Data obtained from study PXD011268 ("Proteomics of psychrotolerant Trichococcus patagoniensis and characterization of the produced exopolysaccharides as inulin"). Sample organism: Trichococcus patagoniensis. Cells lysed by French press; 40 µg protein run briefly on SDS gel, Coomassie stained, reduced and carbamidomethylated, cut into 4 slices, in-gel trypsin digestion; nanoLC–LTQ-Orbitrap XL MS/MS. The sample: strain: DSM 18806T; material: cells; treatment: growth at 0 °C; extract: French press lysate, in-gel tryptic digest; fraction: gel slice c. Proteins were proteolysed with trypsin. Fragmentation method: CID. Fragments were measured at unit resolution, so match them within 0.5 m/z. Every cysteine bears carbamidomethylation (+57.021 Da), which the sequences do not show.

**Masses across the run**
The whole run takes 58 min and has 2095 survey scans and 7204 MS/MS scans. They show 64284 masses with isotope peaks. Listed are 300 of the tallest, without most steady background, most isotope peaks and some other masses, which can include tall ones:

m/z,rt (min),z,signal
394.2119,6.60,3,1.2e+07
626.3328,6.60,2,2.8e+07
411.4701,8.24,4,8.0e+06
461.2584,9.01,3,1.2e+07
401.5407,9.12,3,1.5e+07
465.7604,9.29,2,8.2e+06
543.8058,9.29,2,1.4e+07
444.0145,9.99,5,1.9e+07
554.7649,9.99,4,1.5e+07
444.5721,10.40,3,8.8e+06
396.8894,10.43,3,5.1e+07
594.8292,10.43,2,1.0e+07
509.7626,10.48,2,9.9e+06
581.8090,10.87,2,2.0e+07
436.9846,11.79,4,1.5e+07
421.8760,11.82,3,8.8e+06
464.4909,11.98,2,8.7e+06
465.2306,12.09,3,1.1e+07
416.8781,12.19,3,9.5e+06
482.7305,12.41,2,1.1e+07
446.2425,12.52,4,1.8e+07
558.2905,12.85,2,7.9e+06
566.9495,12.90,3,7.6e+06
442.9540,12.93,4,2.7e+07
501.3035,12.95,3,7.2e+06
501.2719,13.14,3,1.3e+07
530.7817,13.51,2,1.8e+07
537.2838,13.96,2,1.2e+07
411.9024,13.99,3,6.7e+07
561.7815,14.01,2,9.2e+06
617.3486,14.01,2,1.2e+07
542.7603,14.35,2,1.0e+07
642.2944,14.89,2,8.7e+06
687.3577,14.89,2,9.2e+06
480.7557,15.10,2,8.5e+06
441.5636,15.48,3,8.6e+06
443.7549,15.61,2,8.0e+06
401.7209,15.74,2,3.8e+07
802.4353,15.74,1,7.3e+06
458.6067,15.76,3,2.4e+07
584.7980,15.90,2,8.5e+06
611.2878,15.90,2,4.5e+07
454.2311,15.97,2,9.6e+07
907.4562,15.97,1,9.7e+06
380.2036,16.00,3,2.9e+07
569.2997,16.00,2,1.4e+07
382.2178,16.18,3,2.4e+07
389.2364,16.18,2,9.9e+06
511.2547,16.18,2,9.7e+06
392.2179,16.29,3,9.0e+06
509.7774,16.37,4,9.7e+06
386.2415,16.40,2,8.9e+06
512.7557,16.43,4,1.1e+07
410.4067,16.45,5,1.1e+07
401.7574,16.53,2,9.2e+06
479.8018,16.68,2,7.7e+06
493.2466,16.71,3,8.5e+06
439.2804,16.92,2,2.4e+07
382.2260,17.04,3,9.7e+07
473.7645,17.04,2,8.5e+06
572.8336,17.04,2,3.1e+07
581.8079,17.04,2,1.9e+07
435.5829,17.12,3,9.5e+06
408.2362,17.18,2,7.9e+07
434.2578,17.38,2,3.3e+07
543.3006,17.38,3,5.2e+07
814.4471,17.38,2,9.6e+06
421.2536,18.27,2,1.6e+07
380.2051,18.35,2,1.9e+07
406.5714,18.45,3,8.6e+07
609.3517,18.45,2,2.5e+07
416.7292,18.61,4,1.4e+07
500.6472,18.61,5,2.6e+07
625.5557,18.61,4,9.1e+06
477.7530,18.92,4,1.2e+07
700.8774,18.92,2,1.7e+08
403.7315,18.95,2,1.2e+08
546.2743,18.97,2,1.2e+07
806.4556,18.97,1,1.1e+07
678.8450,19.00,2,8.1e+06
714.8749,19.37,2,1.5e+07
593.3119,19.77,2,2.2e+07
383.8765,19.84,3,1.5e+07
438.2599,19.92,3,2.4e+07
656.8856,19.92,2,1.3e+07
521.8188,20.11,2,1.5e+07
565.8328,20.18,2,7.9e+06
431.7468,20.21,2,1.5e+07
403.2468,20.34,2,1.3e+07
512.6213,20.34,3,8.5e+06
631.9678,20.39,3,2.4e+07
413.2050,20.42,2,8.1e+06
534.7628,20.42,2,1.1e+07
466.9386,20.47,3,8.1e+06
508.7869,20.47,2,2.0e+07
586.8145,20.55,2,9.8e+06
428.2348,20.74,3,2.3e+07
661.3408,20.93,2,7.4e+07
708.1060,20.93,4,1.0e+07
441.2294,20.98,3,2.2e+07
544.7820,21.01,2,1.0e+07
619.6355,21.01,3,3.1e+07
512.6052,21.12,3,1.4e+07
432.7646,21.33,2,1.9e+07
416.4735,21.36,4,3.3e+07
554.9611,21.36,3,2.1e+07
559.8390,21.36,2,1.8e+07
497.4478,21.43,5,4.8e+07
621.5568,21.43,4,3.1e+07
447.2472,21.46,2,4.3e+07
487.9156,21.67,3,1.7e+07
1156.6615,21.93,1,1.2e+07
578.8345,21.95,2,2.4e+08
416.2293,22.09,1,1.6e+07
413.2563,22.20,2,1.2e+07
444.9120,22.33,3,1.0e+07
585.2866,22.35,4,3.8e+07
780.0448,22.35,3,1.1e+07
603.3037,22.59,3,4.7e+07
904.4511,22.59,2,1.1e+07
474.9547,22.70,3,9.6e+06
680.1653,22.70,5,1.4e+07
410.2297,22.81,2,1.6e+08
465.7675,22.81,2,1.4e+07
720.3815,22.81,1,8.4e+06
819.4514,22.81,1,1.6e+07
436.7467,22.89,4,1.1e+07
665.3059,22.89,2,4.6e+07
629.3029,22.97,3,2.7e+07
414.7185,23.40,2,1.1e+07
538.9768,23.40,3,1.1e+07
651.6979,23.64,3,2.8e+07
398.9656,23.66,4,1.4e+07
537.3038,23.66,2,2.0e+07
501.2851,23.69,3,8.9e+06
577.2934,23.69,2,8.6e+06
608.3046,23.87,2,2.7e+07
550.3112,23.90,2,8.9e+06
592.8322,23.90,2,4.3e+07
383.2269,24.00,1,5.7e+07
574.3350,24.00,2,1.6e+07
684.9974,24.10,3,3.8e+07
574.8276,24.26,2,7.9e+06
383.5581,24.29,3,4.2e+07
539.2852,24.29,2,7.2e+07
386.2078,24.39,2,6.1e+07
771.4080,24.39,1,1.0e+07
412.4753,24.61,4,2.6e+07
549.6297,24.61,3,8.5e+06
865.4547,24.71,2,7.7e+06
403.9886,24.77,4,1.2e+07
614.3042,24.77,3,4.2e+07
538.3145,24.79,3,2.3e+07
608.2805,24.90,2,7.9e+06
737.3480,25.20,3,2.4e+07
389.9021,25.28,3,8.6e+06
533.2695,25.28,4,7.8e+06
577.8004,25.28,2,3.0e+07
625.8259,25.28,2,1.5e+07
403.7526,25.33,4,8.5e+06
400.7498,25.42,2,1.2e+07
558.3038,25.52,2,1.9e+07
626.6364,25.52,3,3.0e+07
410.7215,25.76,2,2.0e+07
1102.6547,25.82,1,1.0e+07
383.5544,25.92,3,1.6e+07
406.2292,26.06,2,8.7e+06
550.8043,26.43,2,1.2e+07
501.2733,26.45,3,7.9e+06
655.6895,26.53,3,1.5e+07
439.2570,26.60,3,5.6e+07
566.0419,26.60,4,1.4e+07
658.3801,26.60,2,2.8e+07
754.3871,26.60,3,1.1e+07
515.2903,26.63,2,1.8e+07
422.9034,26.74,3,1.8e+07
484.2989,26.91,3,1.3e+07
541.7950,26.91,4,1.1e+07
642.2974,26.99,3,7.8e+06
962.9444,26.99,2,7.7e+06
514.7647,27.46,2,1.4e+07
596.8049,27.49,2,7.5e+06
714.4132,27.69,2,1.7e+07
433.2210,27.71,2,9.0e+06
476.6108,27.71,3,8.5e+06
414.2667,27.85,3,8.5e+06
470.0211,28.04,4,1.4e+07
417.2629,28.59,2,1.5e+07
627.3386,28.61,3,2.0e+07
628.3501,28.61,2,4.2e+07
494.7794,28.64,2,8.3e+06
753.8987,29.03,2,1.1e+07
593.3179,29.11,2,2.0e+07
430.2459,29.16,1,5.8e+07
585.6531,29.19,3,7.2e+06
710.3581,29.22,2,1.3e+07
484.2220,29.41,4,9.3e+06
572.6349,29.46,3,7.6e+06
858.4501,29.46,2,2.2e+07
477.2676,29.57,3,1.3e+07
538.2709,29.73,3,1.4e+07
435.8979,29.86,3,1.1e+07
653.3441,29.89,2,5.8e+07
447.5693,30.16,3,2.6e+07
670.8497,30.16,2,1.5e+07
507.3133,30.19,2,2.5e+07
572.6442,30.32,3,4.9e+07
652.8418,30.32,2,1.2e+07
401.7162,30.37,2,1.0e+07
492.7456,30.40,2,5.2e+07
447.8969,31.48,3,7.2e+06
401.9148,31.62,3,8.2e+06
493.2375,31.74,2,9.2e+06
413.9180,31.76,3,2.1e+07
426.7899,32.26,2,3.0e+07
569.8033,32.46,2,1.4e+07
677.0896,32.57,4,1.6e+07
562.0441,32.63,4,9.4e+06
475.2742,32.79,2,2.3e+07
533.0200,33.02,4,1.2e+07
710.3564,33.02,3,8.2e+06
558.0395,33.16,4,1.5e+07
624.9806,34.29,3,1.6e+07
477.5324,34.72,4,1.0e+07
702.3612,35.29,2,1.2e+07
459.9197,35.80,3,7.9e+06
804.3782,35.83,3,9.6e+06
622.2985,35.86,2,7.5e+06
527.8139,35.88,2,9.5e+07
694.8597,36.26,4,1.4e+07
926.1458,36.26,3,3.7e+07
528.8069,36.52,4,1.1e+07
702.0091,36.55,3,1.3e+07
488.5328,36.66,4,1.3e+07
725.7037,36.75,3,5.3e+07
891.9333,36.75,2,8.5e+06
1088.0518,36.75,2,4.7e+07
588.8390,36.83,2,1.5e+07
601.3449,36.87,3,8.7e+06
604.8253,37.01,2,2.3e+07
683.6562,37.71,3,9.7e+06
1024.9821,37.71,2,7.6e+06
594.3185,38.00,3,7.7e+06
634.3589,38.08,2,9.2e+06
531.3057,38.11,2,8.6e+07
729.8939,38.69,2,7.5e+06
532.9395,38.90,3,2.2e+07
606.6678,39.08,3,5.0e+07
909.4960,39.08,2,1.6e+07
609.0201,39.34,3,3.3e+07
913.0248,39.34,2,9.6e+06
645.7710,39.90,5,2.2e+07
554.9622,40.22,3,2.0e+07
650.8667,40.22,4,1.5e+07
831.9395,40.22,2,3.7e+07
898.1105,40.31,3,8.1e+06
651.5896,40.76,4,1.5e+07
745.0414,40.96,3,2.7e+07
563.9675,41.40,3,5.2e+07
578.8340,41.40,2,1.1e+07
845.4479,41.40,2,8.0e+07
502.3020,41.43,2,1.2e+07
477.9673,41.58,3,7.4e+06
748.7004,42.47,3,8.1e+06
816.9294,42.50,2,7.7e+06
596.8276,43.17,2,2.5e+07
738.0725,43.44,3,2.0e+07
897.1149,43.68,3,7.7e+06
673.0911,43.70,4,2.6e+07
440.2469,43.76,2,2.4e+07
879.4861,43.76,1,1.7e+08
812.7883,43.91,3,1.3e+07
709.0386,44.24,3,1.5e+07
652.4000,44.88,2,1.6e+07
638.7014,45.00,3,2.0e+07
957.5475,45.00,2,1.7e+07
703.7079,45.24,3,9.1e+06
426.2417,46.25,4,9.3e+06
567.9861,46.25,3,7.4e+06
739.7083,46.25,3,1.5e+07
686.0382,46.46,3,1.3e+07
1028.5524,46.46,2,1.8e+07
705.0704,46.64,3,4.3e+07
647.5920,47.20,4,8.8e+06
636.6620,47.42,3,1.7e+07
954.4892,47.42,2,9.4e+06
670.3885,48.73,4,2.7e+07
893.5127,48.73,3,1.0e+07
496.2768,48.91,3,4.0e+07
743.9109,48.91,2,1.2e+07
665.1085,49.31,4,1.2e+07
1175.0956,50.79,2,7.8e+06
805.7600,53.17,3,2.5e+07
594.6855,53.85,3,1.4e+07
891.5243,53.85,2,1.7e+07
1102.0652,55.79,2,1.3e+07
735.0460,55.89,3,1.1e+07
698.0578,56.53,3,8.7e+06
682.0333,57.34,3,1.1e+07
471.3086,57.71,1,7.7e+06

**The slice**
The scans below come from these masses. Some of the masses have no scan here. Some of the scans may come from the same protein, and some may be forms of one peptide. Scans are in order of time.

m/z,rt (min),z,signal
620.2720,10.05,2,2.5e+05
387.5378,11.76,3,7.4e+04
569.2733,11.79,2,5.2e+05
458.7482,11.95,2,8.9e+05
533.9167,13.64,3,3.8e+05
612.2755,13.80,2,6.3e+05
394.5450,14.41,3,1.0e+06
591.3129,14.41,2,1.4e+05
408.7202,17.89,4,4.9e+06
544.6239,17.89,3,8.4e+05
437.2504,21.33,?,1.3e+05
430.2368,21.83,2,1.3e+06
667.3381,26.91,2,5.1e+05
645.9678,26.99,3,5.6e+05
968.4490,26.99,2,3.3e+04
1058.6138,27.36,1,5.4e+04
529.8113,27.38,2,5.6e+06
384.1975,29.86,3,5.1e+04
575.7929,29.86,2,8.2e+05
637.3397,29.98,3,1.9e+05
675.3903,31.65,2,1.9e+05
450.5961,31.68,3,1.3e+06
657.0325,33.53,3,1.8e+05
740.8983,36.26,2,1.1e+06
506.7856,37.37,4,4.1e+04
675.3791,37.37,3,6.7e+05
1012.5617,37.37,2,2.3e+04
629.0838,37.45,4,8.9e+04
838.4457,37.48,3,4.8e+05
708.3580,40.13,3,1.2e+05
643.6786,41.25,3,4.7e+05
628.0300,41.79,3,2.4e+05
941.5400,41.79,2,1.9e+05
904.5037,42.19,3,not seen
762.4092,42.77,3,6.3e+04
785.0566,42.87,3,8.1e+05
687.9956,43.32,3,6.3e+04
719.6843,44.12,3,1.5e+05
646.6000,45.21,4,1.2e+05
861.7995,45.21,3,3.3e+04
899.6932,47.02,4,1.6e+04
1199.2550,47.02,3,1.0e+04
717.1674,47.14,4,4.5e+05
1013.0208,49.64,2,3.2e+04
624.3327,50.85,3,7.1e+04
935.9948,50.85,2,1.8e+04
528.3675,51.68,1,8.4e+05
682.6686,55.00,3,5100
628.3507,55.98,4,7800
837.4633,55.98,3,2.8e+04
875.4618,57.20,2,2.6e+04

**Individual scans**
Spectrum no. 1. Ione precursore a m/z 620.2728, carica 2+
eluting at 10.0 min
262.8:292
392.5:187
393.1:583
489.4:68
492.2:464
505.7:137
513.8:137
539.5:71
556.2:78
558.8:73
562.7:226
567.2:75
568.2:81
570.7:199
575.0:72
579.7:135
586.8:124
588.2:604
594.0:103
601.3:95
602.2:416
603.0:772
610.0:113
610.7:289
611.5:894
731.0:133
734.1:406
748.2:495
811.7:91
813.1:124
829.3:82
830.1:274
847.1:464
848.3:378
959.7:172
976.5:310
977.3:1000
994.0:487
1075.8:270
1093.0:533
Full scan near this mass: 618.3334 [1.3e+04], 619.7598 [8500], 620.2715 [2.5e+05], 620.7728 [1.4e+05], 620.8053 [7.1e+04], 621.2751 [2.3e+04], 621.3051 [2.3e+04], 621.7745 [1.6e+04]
Proposed peptide: DM(ox)ENNQVM(ox)VK
Reliability: 99%
Ion assignments: y8 977.3, prec-H2O^2 611.5, y3 393.1, b9 1093.0, b6 748.2, b8 994.0, b7 847.1, y4 492.2, y6 734.1, y7 848.3, b2 262.8, b7-NH3 830.1, y9^2 562.7, b6-NH3 731.0, y8^2 489.4

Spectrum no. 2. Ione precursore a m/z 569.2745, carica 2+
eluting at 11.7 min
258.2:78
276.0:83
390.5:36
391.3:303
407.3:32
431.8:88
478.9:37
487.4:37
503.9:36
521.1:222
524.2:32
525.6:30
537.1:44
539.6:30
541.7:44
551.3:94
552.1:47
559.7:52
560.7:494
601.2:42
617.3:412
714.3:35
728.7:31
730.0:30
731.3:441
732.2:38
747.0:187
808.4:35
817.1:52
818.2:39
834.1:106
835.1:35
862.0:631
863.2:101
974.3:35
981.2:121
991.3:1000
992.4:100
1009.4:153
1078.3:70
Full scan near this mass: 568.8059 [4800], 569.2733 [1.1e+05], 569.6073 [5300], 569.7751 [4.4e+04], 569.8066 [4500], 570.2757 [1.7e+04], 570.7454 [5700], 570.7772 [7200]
Proposed peptide: RYAPENMEK
Reliability: 99%
Ion assignments: b8 991.3, b7 862.0, b6 731.3, b5 617.3, b3 391.3, y4 521.1, y6 747.0, y8 981.2, a7 834.1, b7 isotope 863.2, b8 isotope 992.4, b7^2 431.8, y2 276.0, b6 isotope 732.2, b8-NH3 974.3, b6-NH3 714.3, y3 407.3, y6-NH3 730.0

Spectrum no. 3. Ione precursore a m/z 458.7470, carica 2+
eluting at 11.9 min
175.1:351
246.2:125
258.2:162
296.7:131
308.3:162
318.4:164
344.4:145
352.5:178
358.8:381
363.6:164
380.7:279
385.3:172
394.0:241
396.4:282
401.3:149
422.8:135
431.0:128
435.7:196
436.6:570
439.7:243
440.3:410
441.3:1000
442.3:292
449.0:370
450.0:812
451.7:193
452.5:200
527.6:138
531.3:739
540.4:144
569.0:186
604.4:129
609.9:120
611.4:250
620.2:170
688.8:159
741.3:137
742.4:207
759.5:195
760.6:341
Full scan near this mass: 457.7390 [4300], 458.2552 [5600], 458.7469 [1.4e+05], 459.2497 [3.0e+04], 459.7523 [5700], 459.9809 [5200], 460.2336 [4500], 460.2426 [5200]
Proposed peptide: unknown

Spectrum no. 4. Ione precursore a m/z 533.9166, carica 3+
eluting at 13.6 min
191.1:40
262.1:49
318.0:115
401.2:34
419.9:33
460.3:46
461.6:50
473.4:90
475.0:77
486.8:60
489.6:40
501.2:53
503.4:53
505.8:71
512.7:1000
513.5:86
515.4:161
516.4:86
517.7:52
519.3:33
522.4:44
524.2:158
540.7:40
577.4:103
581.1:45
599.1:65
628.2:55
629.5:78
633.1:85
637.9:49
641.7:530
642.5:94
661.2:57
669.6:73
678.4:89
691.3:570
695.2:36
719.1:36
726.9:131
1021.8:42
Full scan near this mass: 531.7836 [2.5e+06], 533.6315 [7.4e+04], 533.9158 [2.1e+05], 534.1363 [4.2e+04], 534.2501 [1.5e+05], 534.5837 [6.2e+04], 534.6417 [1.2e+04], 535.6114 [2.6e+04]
Proposed peptide: unidentified

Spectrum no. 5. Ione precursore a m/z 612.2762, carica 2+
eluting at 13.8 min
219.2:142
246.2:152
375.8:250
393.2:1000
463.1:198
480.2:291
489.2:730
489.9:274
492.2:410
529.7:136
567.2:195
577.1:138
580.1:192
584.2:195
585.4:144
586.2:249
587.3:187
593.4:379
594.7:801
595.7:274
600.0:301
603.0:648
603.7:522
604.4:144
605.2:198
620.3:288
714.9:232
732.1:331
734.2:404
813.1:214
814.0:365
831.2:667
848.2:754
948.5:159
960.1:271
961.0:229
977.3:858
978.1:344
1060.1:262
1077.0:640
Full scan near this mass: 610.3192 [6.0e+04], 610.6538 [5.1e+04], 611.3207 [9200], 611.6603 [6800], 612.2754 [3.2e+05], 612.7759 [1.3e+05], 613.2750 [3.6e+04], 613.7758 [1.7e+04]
Against scan 1, this peptide measures about 15.99 Da lighter. The peaks in common include scan 1's y3, y4, y6, y7, y8 and y8^2. Shifted by that mass: that scan's b6 to 732.1, b7 to 831.2.
Proposed peptide: DMENNQVM(ox)VK
Reliability: 99%
Ion assignments: y3 393.2, y8 977.3, y7 848.2, y8^2 489.2, b7 831.2, prec-H2O^2 603.0, y4 492.2, y6 734.2, b6 732.1, y8-H2O^2 480.2, y5 620.3, b8-H2O or y8-NH3 960.1, b9-NH3 1060.1, b3 375.8, b6-NH3 714.9, b7-H2O 813.1, y2 246.2

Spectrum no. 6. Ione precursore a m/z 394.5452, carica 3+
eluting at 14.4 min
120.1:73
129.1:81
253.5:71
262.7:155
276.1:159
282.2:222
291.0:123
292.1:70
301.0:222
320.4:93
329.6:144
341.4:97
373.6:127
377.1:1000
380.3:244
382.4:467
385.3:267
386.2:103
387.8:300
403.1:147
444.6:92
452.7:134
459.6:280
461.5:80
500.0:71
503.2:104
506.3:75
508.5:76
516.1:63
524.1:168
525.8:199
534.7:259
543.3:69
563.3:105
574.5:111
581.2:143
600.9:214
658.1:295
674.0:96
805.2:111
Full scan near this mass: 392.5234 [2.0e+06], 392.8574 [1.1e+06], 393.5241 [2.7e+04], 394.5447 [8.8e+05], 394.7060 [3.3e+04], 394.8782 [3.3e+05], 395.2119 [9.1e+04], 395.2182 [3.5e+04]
Proposed peptide: IKEETGFTTR
Reliability: 99%
Ion assignments: y3 377.1, b6 658.1, y9^2 534.7, b5^2 301.0, y5-H2O^2 282.2, y4 524.1, y2 276.1, y4^2 262.7, b7^2 403.1, b6^2 329.6, y5 581.2, y5^2 291.0, b7 805.2, y6^2 341.4, b8-H2O^2 444.6, y4-H2O 506.3, Imm-F 120.1, b4 500.0

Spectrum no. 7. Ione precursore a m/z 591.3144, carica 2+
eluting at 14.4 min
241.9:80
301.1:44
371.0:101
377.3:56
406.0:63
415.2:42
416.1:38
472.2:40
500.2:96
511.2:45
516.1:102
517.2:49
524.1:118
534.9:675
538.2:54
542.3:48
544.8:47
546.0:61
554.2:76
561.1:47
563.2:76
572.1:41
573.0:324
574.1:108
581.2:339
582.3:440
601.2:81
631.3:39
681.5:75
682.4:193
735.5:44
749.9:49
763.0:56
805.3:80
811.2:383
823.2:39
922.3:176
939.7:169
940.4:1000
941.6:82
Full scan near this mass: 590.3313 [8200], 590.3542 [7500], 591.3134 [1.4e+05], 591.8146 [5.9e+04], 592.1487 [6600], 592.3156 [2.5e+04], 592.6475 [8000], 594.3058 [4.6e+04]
The same neutral mass as scan 6, at another charge and at about the same time. Shared peaks include that scan's b4, b7, y4, y5 and y9^2.
Proposed peptide: IKEETGFTTR
Reliability: 99%
Ion assignments: y8 940.4, y9^2 534.9, prec-H2O^2 582.3, y7 811.2, y5 581.2, y6 682.4, y8-H2O 922.3, y4 524.1, b3 371.0, b4 500.2, b5 601.2, b7 805.3, b2 241.9, y5-H2O 563.2, y7^2 406.0, a4 472.2

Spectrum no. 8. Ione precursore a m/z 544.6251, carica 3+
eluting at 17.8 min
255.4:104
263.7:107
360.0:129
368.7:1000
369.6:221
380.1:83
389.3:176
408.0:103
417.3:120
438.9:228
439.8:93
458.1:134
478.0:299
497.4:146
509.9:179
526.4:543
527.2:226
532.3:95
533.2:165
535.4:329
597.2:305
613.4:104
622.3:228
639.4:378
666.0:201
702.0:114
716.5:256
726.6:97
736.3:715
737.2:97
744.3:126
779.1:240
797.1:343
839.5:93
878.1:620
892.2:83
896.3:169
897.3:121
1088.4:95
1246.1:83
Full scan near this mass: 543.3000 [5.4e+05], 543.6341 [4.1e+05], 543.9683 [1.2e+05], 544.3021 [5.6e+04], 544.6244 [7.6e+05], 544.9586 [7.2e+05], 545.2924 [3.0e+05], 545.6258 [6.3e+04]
Proposed peptide: AETHAEGTVPLHTLR
Reliability: 99%
Ion assignments: y6^2 368.7, y6 736.3, y4 526.4, y5 639.4, b8 797.1, y11^2 597.2, y13^3 478.0, y13^2 716.5, b12^2 or y5-NH3 622.3, y4 isotope 527.2, y12^2 666.0, y3 389.3, b9 896.3, y9^2 or b10^2 497.4, b9 isotope 897.3, y4^2 263.7, b12-H2O^2 613.4, y6 isotope 737.2, b11-H2O 1088.4

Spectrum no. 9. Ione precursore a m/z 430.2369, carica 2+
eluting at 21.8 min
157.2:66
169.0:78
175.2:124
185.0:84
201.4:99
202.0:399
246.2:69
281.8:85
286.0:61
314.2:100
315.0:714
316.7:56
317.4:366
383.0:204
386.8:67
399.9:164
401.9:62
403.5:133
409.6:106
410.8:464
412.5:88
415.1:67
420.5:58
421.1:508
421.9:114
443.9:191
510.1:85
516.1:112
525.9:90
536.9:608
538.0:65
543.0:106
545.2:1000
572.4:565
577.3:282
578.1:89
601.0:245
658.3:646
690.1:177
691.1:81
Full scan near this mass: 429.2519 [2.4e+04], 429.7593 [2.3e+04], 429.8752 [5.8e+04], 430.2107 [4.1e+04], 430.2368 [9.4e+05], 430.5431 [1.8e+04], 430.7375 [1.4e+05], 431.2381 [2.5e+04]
Proposed peptide: SNLLDAAR
Reliability: 98%
Ion assignments: y5 545.2, b3 315.0, y6 658.3, prec-H2O^2 421.1, b2 202.0, y3 317.4, y1 175.2, b2-NH3 185.0, y2 246.2, y4-NH3 415.1, y7^2 386.8, y1-H2O 157.2

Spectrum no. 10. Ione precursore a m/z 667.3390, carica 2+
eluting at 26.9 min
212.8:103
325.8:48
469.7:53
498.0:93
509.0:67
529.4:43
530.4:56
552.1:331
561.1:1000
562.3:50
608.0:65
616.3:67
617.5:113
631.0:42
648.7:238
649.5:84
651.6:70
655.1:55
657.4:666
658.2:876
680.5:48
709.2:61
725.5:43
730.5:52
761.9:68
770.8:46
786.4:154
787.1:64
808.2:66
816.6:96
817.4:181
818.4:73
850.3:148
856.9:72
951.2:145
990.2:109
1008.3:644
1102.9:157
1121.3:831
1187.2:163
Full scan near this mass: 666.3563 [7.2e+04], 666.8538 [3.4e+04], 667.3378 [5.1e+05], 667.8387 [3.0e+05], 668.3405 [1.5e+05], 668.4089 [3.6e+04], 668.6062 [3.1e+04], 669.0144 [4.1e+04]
Proposed peptide: VIIGTDEESGWK
Reliability: 99%
Ion assignments: y10^2 561.1, prec-H2O^2 658.2, y10 1121.3, y9 1008.3, y10-H2O^2 552.1, b11 1187.2, y7 850.3, y8 951.2, y11^2 617.5, y9-H2O 990.2, b2 212.8

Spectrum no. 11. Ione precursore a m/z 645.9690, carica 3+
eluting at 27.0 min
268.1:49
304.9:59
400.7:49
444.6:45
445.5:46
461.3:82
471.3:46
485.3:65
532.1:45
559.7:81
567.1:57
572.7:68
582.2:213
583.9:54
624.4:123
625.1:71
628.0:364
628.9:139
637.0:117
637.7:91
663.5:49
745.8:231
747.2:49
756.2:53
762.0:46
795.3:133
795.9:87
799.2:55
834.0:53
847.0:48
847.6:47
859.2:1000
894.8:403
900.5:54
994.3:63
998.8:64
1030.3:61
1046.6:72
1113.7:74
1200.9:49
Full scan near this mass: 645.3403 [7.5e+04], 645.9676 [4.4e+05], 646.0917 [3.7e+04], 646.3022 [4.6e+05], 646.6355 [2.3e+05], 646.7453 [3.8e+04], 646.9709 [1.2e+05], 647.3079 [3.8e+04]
Proposed peptide: FAGAVDTFSVEAM(ox)M(ox)KDGK
Reliability: 90%
Ion assignments: y16^2 859.2, y17^2 894.8, y13^2 or b14^2 745.8, y14^2 or y7-NH3 795.3, y11^2 637.7, y8^2 471.3

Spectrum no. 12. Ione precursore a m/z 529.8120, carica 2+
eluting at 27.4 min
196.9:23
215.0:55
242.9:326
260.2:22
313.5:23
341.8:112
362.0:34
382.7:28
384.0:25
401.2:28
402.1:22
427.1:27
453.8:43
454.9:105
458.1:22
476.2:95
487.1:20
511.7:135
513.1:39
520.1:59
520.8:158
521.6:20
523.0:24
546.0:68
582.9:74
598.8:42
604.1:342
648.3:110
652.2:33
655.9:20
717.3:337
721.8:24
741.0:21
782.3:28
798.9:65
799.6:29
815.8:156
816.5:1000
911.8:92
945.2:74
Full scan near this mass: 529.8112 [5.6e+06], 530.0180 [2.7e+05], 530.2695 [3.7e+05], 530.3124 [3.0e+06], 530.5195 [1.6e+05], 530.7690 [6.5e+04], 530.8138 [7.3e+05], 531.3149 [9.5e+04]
Proposed peptide: LEVLQSELK
Reliability: 99%
Ion assignments: y7 816.5, y5 604.1, y6 717.3, b2 242.9, prec-H2O^2 520.8, b3 341.8, b4 454.9, y4 476.2, y8 945.2, a2 215.0, b6-H2O 652.2, a4 427.1, y4-H2O 458.1, y2 260.2

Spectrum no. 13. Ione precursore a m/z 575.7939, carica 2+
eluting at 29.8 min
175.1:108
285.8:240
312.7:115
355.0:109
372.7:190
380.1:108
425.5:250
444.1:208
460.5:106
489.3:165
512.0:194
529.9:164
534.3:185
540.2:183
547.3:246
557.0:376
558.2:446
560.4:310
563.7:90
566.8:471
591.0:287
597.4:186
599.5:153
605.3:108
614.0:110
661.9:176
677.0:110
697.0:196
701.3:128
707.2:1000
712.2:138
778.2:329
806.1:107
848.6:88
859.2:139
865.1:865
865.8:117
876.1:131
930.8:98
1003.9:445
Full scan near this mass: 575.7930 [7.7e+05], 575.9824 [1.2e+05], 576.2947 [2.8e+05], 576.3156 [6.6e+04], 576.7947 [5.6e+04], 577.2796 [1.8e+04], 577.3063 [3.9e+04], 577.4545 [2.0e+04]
Proposed peptide: DGLSAFADVQK
Reliability: 99%
Ion assignments: y6 707.2, y8 865.1, prec-H2O^2 566.8, y7 778.2, y5 560.4, b6 591.0, b3 285.8, b5 444.1, b4 372.7, b7 661.9, b9 876.1, b4-H2O 355.0

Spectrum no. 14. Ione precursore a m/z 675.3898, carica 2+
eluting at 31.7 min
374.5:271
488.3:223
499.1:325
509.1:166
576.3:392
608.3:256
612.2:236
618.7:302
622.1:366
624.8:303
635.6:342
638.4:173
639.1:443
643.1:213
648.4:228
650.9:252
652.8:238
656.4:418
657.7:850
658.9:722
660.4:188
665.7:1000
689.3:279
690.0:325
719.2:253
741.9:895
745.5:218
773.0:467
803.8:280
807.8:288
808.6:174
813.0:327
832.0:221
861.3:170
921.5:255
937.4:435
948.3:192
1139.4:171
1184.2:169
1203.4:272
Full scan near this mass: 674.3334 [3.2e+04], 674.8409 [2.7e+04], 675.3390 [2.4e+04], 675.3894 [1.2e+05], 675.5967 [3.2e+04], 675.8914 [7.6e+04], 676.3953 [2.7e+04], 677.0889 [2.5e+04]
Proposed peptide: LSDLIEAAKYVK
Reliability: 90%
Ion assignments: y11^2 618.7, b11 1203.4, y5 608.3, y8 921.5

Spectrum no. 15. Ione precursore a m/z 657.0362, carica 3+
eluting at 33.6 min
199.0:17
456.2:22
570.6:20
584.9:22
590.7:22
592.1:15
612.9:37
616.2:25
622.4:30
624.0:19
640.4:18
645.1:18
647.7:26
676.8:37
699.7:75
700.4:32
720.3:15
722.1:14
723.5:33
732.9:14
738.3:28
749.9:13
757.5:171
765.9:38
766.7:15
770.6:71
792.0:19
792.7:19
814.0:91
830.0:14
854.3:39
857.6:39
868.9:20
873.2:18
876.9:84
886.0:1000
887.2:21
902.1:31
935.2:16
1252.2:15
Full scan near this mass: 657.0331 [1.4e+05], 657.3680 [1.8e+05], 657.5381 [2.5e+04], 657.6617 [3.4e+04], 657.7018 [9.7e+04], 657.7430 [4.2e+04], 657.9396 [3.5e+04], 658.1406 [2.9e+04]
Proposed peptide: VVGSLDPALNIGKISQDSR
Reliability: 99%
Ion assignments: y17^2 886.0, y14^2 757.5, y15^2 814.0, y17-H2O^2 876.9, y13^2 699.7, b17^2 854.3, y16^2 857.6, y11^2 616.2, b5 456.2

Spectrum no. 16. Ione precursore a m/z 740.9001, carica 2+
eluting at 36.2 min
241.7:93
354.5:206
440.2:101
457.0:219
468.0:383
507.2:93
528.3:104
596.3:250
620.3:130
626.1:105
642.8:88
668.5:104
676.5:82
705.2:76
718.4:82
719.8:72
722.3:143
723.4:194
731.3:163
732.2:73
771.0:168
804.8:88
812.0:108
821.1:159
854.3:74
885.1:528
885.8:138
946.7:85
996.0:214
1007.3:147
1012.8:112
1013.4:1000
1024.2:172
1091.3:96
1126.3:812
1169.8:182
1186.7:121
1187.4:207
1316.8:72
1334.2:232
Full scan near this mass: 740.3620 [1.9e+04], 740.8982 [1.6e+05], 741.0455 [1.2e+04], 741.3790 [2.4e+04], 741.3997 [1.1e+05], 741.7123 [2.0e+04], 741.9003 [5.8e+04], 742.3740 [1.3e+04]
Proposed peptide: AGLLLQNQDAYFK
Reliability: 99%
Ion assignments: y8 1013.4, y9 1126.3, y7 885.1, b5 468.0, b6 596.3, y3 457.0, b11 1187.4, b10 1024.2, y6 771.0, b8-NH3 821.1, b10-NH3 1007.3, y10^2 620.3, y5-NH3 626.1, b3 241.7, y8^2 507.2, y5 642.8, y11^2 676.5, y12^2 705.2

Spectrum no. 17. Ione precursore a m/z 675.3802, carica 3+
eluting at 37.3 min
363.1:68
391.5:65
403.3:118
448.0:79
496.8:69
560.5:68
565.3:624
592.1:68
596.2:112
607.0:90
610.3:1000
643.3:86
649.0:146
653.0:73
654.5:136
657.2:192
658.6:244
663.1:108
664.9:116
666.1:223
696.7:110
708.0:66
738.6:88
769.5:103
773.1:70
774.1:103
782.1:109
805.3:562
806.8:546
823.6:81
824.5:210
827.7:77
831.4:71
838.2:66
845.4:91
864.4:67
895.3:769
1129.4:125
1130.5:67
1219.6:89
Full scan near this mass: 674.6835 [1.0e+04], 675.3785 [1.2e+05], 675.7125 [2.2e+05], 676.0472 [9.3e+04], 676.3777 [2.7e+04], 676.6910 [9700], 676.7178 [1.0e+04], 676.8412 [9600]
Proposed peptide: HLFQQAGLPQVPYVAVTR
Reliability: 90%
Ion assignments: b11^2 610.3, b8 895.3, y10^2 565.3, y7 805.3, b12^2 658.6, y10 1129.4, y7^2 403.3, b7 782.1, b11 1219.6, b8^2 448.0, b9^2 496.8, b6^2 363.1, b10^2 560.5, y10 isotope 1130.5, b7^2 391.5

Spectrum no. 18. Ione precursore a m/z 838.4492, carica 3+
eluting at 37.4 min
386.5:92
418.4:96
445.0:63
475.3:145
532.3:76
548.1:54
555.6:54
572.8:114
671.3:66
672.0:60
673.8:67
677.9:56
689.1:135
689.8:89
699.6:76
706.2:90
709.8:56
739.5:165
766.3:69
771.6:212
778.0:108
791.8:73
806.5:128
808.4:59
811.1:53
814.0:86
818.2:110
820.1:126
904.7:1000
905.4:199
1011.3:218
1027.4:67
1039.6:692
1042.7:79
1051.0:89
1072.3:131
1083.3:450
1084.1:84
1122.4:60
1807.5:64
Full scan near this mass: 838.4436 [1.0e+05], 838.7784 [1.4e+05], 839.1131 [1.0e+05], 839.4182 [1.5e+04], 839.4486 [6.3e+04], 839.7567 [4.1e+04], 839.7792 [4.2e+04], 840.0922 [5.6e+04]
Proposed peptide: SNFSGNVPEAIAIQDIKTENLPR
Reliability: 90%
Ion assignments: y16^2 904.7, y19^2 1039.6, y20^2 1083.3, y18^2 1011.3, y21^3 771.6, b5-H2O 475.3, b16-H2O^2 820.1, b7 706.2, y12^2 699.6, y14^2 791.8

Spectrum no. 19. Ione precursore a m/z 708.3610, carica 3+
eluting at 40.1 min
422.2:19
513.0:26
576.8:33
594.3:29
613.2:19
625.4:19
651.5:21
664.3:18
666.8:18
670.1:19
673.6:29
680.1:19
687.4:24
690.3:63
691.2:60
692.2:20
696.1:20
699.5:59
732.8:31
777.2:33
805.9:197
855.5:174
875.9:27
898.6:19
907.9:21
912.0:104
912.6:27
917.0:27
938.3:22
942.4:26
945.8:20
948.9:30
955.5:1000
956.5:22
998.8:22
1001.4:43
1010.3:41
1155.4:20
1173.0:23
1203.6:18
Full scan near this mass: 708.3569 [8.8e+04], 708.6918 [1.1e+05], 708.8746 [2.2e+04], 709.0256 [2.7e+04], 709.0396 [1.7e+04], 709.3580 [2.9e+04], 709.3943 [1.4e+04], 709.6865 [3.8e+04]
Proposed peptide: NVSLVGDFTEWKPVEM(ox)QK
Reliability: 90%
Ion assignments: y16^2 955.5, y13^2 805.9, y14^2 855.5, y15^2 912.0

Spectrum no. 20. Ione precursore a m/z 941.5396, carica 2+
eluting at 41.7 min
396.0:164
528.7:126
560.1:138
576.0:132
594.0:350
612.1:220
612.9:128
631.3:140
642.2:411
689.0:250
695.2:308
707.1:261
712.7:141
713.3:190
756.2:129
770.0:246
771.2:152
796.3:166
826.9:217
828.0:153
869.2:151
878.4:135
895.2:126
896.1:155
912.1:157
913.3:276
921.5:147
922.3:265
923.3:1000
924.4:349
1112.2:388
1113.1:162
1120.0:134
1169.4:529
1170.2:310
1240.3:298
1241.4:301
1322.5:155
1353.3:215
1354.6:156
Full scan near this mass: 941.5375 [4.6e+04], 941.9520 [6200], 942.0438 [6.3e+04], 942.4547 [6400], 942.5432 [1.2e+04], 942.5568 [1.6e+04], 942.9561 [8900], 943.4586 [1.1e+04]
Proposed peptide: ASGELALAGGLPTIAGTAIAK
Reliability: 90%
Ion assignments: y13 1169.4, b7 642.2, y12 1112.2, y13 isotope 1170.2, b8-H2O 695.2, y14 1240.3, b11-H2O 922.3, b9 770.0, b10 826.9, y15 1353.3, y12 isotope 1113.1, a11 912.1, b15 1322.5, b9 isotope 771.2, y16^2 712.7, y7 631.3, y6 560.1

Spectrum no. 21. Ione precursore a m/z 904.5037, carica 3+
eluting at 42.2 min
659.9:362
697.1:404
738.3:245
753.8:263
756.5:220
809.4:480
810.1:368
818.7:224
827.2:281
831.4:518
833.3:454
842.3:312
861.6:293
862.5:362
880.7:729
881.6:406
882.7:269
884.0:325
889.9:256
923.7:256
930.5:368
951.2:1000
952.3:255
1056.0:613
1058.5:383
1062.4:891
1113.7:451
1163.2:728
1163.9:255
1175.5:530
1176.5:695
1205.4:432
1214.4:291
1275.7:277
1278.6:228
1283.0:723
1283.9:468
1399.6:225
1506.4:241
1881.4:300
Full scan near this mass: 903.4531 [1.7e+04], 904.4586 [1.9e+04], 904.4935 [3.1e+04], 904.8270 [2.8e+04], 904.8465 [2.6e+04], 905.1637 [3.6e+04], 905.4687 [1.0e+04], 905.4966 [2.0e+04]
Proposed peptide: TIATVDHNVPTEDIFNIKDLISKK
Reliability: 99%
Ion assignments: b9 951.2, b19^2 1062.4, y15^2 880.7, y20^2 1163.2, b23^2 1283.0, y18^2 1056.0, b21^2 1175.5, y7 831.4, y21^3 809.4, y22^3 833.3, y19^2 1113.7, y10 1205.4, b13^2 697.1, y9 1058.5, y16^2 930.5, y11^2 659.9, b15^2 or y22-H2O^3 827.2, b14^2 753.8, b9 isotope 952.3, b7 738.3, b14 1506.4, b12 1278.6, b15-NH3^2 or b15-H2O^2 818.7

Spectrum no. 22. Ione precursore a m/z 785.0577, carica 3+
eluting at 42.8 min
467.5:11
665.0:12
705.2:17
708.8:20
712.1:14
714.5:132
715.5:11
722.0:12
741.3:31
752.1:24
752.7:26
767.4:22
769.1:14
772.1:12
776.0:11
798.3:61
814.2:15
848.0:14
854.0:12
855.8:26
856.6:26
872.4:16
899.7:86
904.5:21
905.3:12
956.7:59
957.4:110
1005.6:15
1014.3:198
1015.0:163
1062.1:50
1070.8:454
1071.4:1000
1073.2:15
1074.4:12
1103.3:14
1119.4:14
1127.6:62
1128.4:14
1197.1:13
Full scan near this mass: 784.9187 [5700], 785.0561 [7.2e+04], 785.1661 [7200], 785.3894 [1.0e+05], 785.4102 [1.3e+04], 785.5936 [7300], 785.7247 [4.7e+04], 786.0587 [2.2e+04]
Proposed peptide: VLLDDSDNSPGFKFNEWELK
Reliability: 90%
Ion assignments: y18^2 1071.4, y17^2 1014.3, y18^3 714.5, y16^2 957.4, y15^2 899.7, y19^2 1127.6, y13^2 798.3, y18-H2O^2 1062.1, y14^2 855.8, y19^3 752.1

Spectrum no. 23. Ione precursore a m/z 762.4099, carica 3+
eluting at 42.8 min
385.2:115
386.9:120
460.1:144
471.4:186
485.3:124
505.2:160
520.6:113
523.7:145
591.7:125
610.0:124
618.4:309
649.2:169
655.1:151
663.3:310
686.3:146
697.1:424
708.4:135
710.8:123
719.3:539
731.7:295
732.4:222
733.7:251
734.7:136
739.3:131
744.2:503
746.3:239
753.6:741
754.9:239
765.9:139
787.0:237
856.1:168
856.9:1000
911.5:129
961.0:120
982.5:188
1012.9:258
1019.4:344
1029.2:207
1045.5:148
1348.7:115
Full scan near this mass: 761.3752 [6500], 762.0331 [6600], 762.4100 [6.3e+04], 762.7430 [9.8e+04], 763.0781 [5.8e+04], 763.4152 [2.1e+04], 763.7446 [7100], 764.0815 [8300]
Proposed peptide: FLEAIGMPTTLEQVHLTGATR
Reliability: 90%
Ion assignments: y16^2 856.9, y14-H2O^2 753.6, b7-H2O 744.2, y12^2 663.3, y6 618.4, y19^2 1012.9, y9 982.5, y5 505.2, b14^2 765.9, b18-H2O^2 961.0

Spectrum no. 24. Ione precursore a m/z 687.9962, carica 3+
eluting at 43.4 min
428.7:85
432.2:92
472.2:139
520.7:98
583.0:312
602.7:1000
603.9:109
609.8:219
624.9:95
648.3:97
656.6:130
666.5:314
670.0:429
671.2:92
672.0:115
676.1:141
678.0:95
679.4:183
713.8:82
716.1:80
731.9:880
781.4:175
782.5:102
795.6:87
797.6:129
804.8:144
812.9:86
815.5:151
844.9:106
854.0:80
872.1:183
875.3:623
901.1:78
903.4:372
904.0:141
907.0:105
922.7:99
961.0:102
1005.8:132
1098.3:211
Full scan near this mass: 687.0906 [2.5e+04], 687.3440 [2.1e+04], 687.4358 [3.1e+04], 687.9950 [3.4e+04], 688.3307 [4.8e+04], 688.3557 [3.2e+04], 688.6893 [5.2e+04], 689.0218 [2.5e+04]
Proposed peptide: FFASGM(ox)ADALATCAEALATK
Reliability: 60%
Ion assignments: y4 432.2, b14^2 716.1

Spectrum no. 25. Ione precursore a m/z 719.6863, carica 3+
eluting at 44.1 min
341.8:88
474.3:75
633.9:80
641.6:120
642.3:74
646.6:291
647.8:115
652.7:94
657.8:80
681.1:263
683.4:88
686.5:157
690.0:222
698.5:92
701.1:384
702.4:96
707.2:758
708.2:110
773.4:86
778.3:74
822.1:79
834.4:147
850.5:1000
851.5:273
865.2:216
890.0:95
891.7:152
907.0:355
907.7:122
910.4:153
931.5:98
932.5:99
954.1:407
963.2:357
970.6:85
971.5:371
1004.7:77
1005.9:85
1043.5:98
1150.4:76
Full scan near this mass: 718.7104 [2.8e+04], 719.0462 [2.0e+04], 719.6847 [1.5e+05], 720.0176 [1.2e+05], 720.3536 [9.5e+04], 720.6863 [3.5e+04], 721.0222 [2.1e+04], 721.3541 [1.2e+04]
Against scan 13, the neutral mass is about 1006.46 Da heavier. The peaks in common include scan 13's y6, y7 and y8.
Proposed peptide: ACEETLFRDGLSAFADVQK
Reliability: 99%
Ion assignments: y6 707.2, y17^2 963.2, b11^2 646.6, b12-H2O^2 681.1, y8 865.2, y15^2 834.4, y6 isotope 708.2, y18^2 1043.5, y16-H2O^2 890.0, b18^2 1005.9, y11 1150.4, y7 778.3

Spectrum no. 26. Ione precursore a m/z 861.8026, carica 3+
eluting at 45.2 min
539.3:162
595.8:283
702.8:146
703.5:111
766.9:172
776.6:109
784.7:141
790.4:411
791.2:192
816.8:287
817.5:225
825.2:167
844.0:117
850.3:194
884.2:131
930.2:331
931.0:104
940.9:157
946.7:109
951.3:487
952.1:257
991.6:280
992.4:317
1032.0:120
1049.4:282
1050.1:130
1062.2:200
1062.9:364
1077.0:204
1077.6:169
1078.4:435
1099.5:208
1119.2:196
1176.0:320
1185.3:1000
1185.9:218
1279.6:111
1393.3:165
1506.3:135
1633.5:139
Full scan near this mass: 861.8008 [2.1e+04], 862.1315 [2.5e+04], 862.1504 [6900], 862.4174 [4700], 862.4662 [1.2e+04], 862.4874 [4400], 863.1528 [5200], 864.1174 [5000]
Compared with scan 21, the neutral mass is about 128.10 Da lighter. The peaks in common include that scan's b9, b19^2 and b21^2. Moved by the same mass, divided by the ion's charge: that scan's y9 to 930.2 (y8 here), y10 to 1077.6 (y9 here), y11^2 to 595.8 (y10^2 here), y15^2 to 816.8 (y14^2 here), y18^2 to 992.4 (y17^2 here).
Proposed peptide: TIATVDHNVPTEDIFNIKDLISK
Reliability: 99%
Ion assignments: y21^2 1185.3, b9 951.3, y21^3 790.4, b19^2 1062.9, y8 930.2, b21^2 1176.0, y17^2 992.4, y14^2 816.8, y10^2 595.8, y18^2 1049.4, b9 isotope 952.1, y19^2 1099.5, b20^2 1119.2, y20^3 766.9, y9 1077.6, b13 1393.3, b17^2 940.9, b16^2 884.2, y8 isotope 931.0

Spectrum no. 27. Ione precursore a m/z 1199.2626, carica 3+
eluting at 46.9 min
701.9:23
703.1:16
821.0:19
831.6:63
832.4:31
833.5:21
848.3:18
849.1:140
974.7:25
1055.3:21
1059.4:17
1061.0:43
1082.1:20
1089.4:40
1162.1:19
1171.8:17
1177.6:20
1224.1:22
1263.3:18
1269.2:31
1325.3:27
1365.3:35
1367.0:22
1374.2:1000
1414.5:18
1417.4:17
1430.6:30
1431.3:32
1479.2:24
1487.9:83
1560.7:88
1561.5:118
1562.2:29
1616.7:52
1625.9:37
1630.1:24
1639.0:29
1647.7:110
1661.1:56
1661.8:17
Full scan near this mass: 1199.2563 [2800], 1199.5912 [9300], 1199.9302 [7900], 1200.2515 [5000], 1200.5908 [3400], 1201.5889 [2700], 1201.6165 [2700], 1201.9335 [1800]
Proposed peptide: NCAEFNIPLMDIGTANQGIVHM(ox)VGPELGATQPGK
Reliability: 85%
Ion assignments: y27^2 1374.2, b7 849.1, y30^2 1561.5, b15 1647.7, y29^2 1487.9, y21^2 1061.0, y31^2 1625.9, y27-H2O^2 1365.3, y25^2 1269.2, y28^2 1430.6

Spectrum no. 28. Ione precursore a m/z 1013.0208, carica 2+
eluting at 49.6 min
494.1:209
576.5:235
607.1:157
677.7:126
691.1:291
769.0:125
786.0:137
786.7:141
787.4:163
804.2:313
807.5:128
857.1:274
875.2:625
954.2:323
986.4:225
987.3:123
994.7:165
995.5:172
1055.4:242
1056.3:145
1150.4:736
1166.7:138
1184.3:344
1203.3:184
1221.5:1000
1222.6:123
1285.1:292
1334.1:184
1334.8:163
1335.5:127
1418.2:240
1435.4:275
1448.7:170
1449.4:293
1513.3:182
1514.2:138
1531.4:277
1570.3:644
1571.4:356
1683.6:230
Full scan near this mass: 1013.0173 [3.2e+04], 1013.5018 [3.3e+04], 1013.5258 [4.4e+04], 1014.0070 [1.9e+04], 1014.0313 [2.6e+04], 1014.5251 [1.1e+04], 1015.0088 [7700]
Proposed peptide: LQNYATIAFQALDGSGLSR
Reliability: 90%
Ion assignments: y12 1221.5, y11 1150.4, y9 or b8 875.2, y8 or b7 804.2, b13 1449.4, y7 or b6 691.1, y14 1435.4, b8-H2O or y9-H2O 857.1, y10-NH3 986.4, y10-NH3 isotope 987.3, y12 isotope 1222.6

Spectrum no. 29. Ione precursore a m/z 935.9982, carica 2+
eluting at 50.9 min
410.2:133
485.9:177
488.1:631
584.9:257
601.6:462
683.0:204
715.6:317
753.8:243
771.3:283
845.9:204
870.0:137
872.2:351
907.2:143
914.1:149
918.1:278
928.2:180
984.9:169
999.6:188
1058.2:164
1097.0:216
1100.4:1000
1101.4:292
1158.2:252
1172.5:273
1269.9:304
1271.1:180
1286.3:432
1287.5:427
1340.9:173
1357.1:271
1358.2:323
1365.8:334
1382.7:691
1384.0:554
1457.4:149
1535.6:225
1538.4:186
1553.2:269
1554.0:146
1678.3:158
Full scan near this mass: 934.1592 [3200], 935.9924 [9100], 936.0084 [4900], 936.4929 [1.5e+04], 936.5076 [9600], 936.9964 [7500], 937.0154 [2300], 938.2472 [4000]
Proposed peptide: LADDVADATADVIIGLGGGK
Reliability: 90%
Ion assignments: y12 1100.4, y6 488.1, y14 1286.3, b9 872.2, y12 isotope 1101.4, b8 771.3, b6 584.9, b16-H2O 1535.6, y11 999.6, y10 928.2, a5 485.9, b11 1058.2

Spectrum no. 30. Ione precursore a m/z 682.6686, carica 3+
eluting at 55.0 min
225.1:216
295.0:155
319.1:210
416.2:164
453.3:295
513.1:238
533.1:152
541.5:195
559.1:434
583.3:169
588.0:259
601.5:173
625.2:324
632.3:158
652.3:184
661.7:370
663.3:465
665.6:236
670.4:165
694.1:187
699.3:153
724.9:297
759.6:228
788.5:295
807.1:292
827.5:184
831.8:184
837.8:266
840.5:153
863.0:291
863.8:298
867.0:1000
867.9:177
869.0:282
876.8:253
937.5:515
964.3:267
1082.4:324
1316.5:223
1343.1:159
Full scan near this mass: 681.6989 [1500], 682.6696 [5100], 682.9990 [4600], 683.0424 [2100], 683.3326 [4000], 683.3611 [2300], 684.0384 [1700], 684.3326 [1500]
Proposed peptide: FFASGMADALATCAEALATK
Reliability: 90%
Ion assignments: b13-H2O^2 663.3, b11 1082.4, b4 453.3, y16-H2O^2 788.5, y9 964.3, y18^2 876.8, y3 319.1, b11^2 541.5, b7-H2O or y14-H2O^2 694.1, b8 827.5, y17-H2O^2 831.8, y12-H2O^2 601.5, b12-H2O^2 583.3, y6 632.3, b2 295.0

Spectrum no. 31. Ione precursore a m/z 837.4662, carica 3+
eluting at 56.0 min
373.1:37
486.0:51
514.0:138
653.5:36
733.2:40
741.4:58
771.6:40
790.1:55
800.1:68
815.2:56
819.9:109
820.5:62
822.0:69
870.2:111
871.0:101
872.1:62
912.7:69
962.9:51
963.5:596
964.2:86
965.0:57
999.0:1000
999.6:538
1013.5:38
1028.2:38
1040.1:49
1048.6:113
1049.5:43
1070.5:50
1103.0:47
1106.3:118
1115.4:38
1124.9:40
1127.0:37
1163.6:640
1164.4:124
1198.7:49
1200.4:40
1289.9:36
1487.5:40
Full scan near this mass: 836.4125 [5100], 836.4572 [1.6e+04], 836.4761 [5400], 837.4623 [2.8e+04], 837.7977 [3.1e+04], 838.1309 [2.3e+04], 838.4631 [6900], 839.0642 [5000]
Proposed peptide: LADDVADATADVIIGLGGGKIIDVAK
Reliability: 90%
Ion assignments: y21^2 999.0, y24^2 1163.6, y20^2 963.5, b5 514.0, y23^2 1106.3, y22^2 1048.6, y18^2 870.2, y17^2 819.9, y11 1070.5

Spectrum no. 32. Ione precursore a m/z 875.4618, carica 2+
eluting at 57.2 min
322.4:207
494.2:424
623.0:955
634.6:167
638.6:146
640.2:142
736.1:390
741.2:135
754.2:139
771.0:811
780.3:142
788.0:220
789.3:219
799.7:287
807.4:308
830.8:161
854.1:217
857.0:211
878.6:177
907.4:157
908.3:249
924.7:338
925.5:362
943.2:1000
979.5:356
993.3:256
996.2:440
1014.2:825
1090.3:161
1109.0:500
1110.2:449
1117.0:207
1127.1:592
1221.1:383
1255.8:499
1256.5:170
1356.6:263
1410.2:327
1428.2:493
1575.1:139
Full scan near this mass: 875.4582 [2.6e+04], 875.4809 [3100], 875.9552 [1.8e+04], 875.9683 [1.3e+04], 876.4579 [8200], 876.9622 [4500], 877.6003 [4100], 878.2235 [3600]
Proposed peptide: ATNLEELTAAIETAFR
Reliability: 99%
Ion assignments: b9 943.2, y5 623.0, b10 1014.2, b7 771.0, b11 1127.1, b14 1428.2, b10-H2O 996.2, y4 494.2, y6 736.1, y9 979.5, y7 807.4, y14^2 or y7-H2O 789.3, b8-H2O 854.1, b12 1256.5, y15-H2O^2 830.8, b6-H2O 640.2, y14-H2O^2 780.3, b7-NH3 754.2

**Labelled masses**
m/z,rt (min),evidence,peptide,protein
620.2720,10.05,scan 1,DM(ox)ENNQVM(ox)VK,proS
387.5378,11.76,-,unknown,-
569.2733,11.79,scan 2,RYAPENMEK,leuC
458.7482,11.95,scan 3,unknown,-
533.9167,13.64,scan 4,unknown,-
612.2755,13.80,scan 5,DMENNQVM(ox)VK,proS
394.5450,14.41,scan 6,IKEETGFTTR,proS
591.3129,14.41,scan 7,IKEETGFTTR,proS
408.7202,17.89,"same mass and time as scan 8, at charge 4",AETHAEGTVPLHTLR,rpsC
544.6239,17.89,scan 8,AETHAEGTVPLHTLR,rpsC
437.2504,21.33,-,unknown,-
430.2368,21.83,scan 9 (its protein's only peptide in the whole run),SNLLDAAR,Diacylglycerol kinase (A0A2T5IMB1) (rests on one peptide)
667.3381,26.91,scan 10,VIIGTDEESGWK,Succinyl-diaminopimelate desuccinylase (A0A2T5IKL9)
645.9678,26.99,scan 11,FAGAVDTFSVEAM(ox)M(ox)KDGK,proS
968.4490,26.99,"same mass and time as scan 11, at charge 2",FAGAVDTFSVEAM(ox)M(ox)KDGK,proS
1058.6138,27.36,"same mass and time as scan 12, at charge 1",LEVLQSELK,proS
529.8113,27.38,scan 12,LEVLQSELK,proS
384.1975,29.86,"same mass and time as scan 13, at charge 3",DGLSAFADVQK,Glycerol dehydrogenase (A0A2T5INH3)
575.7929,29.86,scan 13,DGLSAFADVQK,Glycerol dehydrogenase (A0A2T5INH3)
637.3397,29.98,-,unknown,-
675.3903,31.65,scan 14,LSDLIEAAKYVK,leuC
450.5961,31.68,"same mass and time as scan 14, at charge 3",LSDLIEAAKYVK,leuC
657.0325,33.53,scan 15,VVGSLDPALNIGKISQDSR,murE
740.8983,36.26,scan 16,AGLLLQNQDAYFK,radA
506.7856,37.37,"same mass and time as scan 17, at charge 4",HLFQQAGLPQVPYVAVTR,ddl
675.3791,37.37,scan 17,HLFQQAGLPQVPYVAVTR,ddl
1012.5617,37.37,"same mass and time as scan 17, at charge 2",HLFQQAGLPQVPYVAVTR,ddl
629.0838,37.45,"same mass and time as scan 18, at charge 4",SNFSGNVPEAIAIQDIKTENLPR,radA
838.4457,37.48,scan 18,SNFSGNVPEAIAIQDIKTENLPR,radA
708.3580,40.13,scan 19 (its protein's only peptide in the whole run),NVSLVGDFTEWKPVEM(ox)QK,glgB (rests on one peptide)
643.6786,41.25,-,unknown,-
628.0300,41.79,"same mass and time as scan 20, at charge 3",ASGELALAGGLPTIAGTAIAK,Glycerol dehydrogenase (A0A2T5INH3)
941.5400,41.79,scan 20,ASGELALAGGLPTIAGTAIAK,Glycerol dehydrogenase (A0A2T5INH3)
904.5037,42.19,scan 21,TIATVDHNVPTEDIFNIKDLISKK,leuC
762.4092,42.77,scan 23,FLEAIGMPTTLEQVHLTGATR,Glycerol dehydrogenase (A0A2T5INH3)
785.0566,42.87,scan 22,VLLDDSDNSPGFKFNEWELK,proS
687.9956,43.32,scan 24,FFASGM(ox)ADALATCAEALATK (uncertain),"Glycerol dehydrogenase (A0A2T5INH3), if the peptide is right"
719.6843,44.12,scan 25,ACEETLFRDGLSAFADVQK,Glycerol dehydrogenase (A0A2T5INH3)
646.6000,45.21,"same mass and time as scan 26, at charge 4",TIATVDHNVPTEDIFNIKDLISK,leuC
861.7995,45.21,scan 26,TIATVDHNVPTEDIFNIKDLISK,leuC
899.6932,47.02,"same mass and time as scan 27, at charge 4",NCAEFNIPLMDIGTANQGIVHM(ox)VGPELGATQPGK,leuC
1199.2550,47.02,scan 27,NCAEFNIPLMDIGTANQGIVHM(ox)VGPELGATQPGK,leuC
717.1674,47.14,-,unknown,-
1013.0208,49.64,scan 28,LQNYATIAFQALDGSGLSR,ddl
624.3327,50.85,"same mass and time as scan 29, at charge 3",LADDVADATADVIIGLGGGK,Glycerol dehydrogenase (A0A2T5INH3)
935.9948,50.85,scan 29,LADDVADATADVIIGLGGGK,Glycerol dehydrogenase (A0A2T5INH3)
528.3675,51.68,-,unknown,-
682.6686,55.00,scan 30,FFASGMADALATCAEALATK,Glycerol dehydrogenase (A0A2T5INH3)
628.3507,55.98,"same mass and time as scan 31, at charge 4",LADDVADATADVIIGLGGGKIIDVAK,Glycerol dehydrogenase (A0A2T5INH3)
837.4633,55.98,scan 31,LADDVADATADVIIGLGGGKIIDVAK,Glycerol dehydrogenase (A0A2T5INH3)
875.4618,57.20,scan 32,ATNLEELTAAIETAFR,ddl

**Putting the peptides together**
- Scans 1, 5, 6, 7, 11, 12 and 22: 5 peptides of Proline--tRNA ligase (proS, A0A2T5I971). These scans cover residues 200-217, 303-311, 317-336, 348-357 and 440-449 of its 479 residues.
- Scans 2, 14, 21, 26 and 27: 5 peptides of 3-isopropylmalate dehydratase large subunit (leuC, A0A2T5IAZ2). These scans cover residues 57-80, 88-121, 246-254 and 342-353 of its 462 residues.
- Scans 13, 20, 23, 25, 29, 30 and 31: 7 peptides of Glycerol dehydrogenase (C8U37_10421, A0A2T5INH3). These scans cover residues 75-100, 163-222 and 299-319 of its 362 residues. Scan 24 may belong here too.
- Scans 16 and 18: 2 peptides of DNA repair protein RadA (radA, A0A2T5IJI1). These scans cover residues 50-72 and 346-358 of its 460 residues.
- Scans 17, 28 and 32: 3 peptides of D-alanine--D-alanine ligase (ddl, A0A2T5IF54). These scans cover residues 141-158, 196-211 and 279-297 of its 361 residues.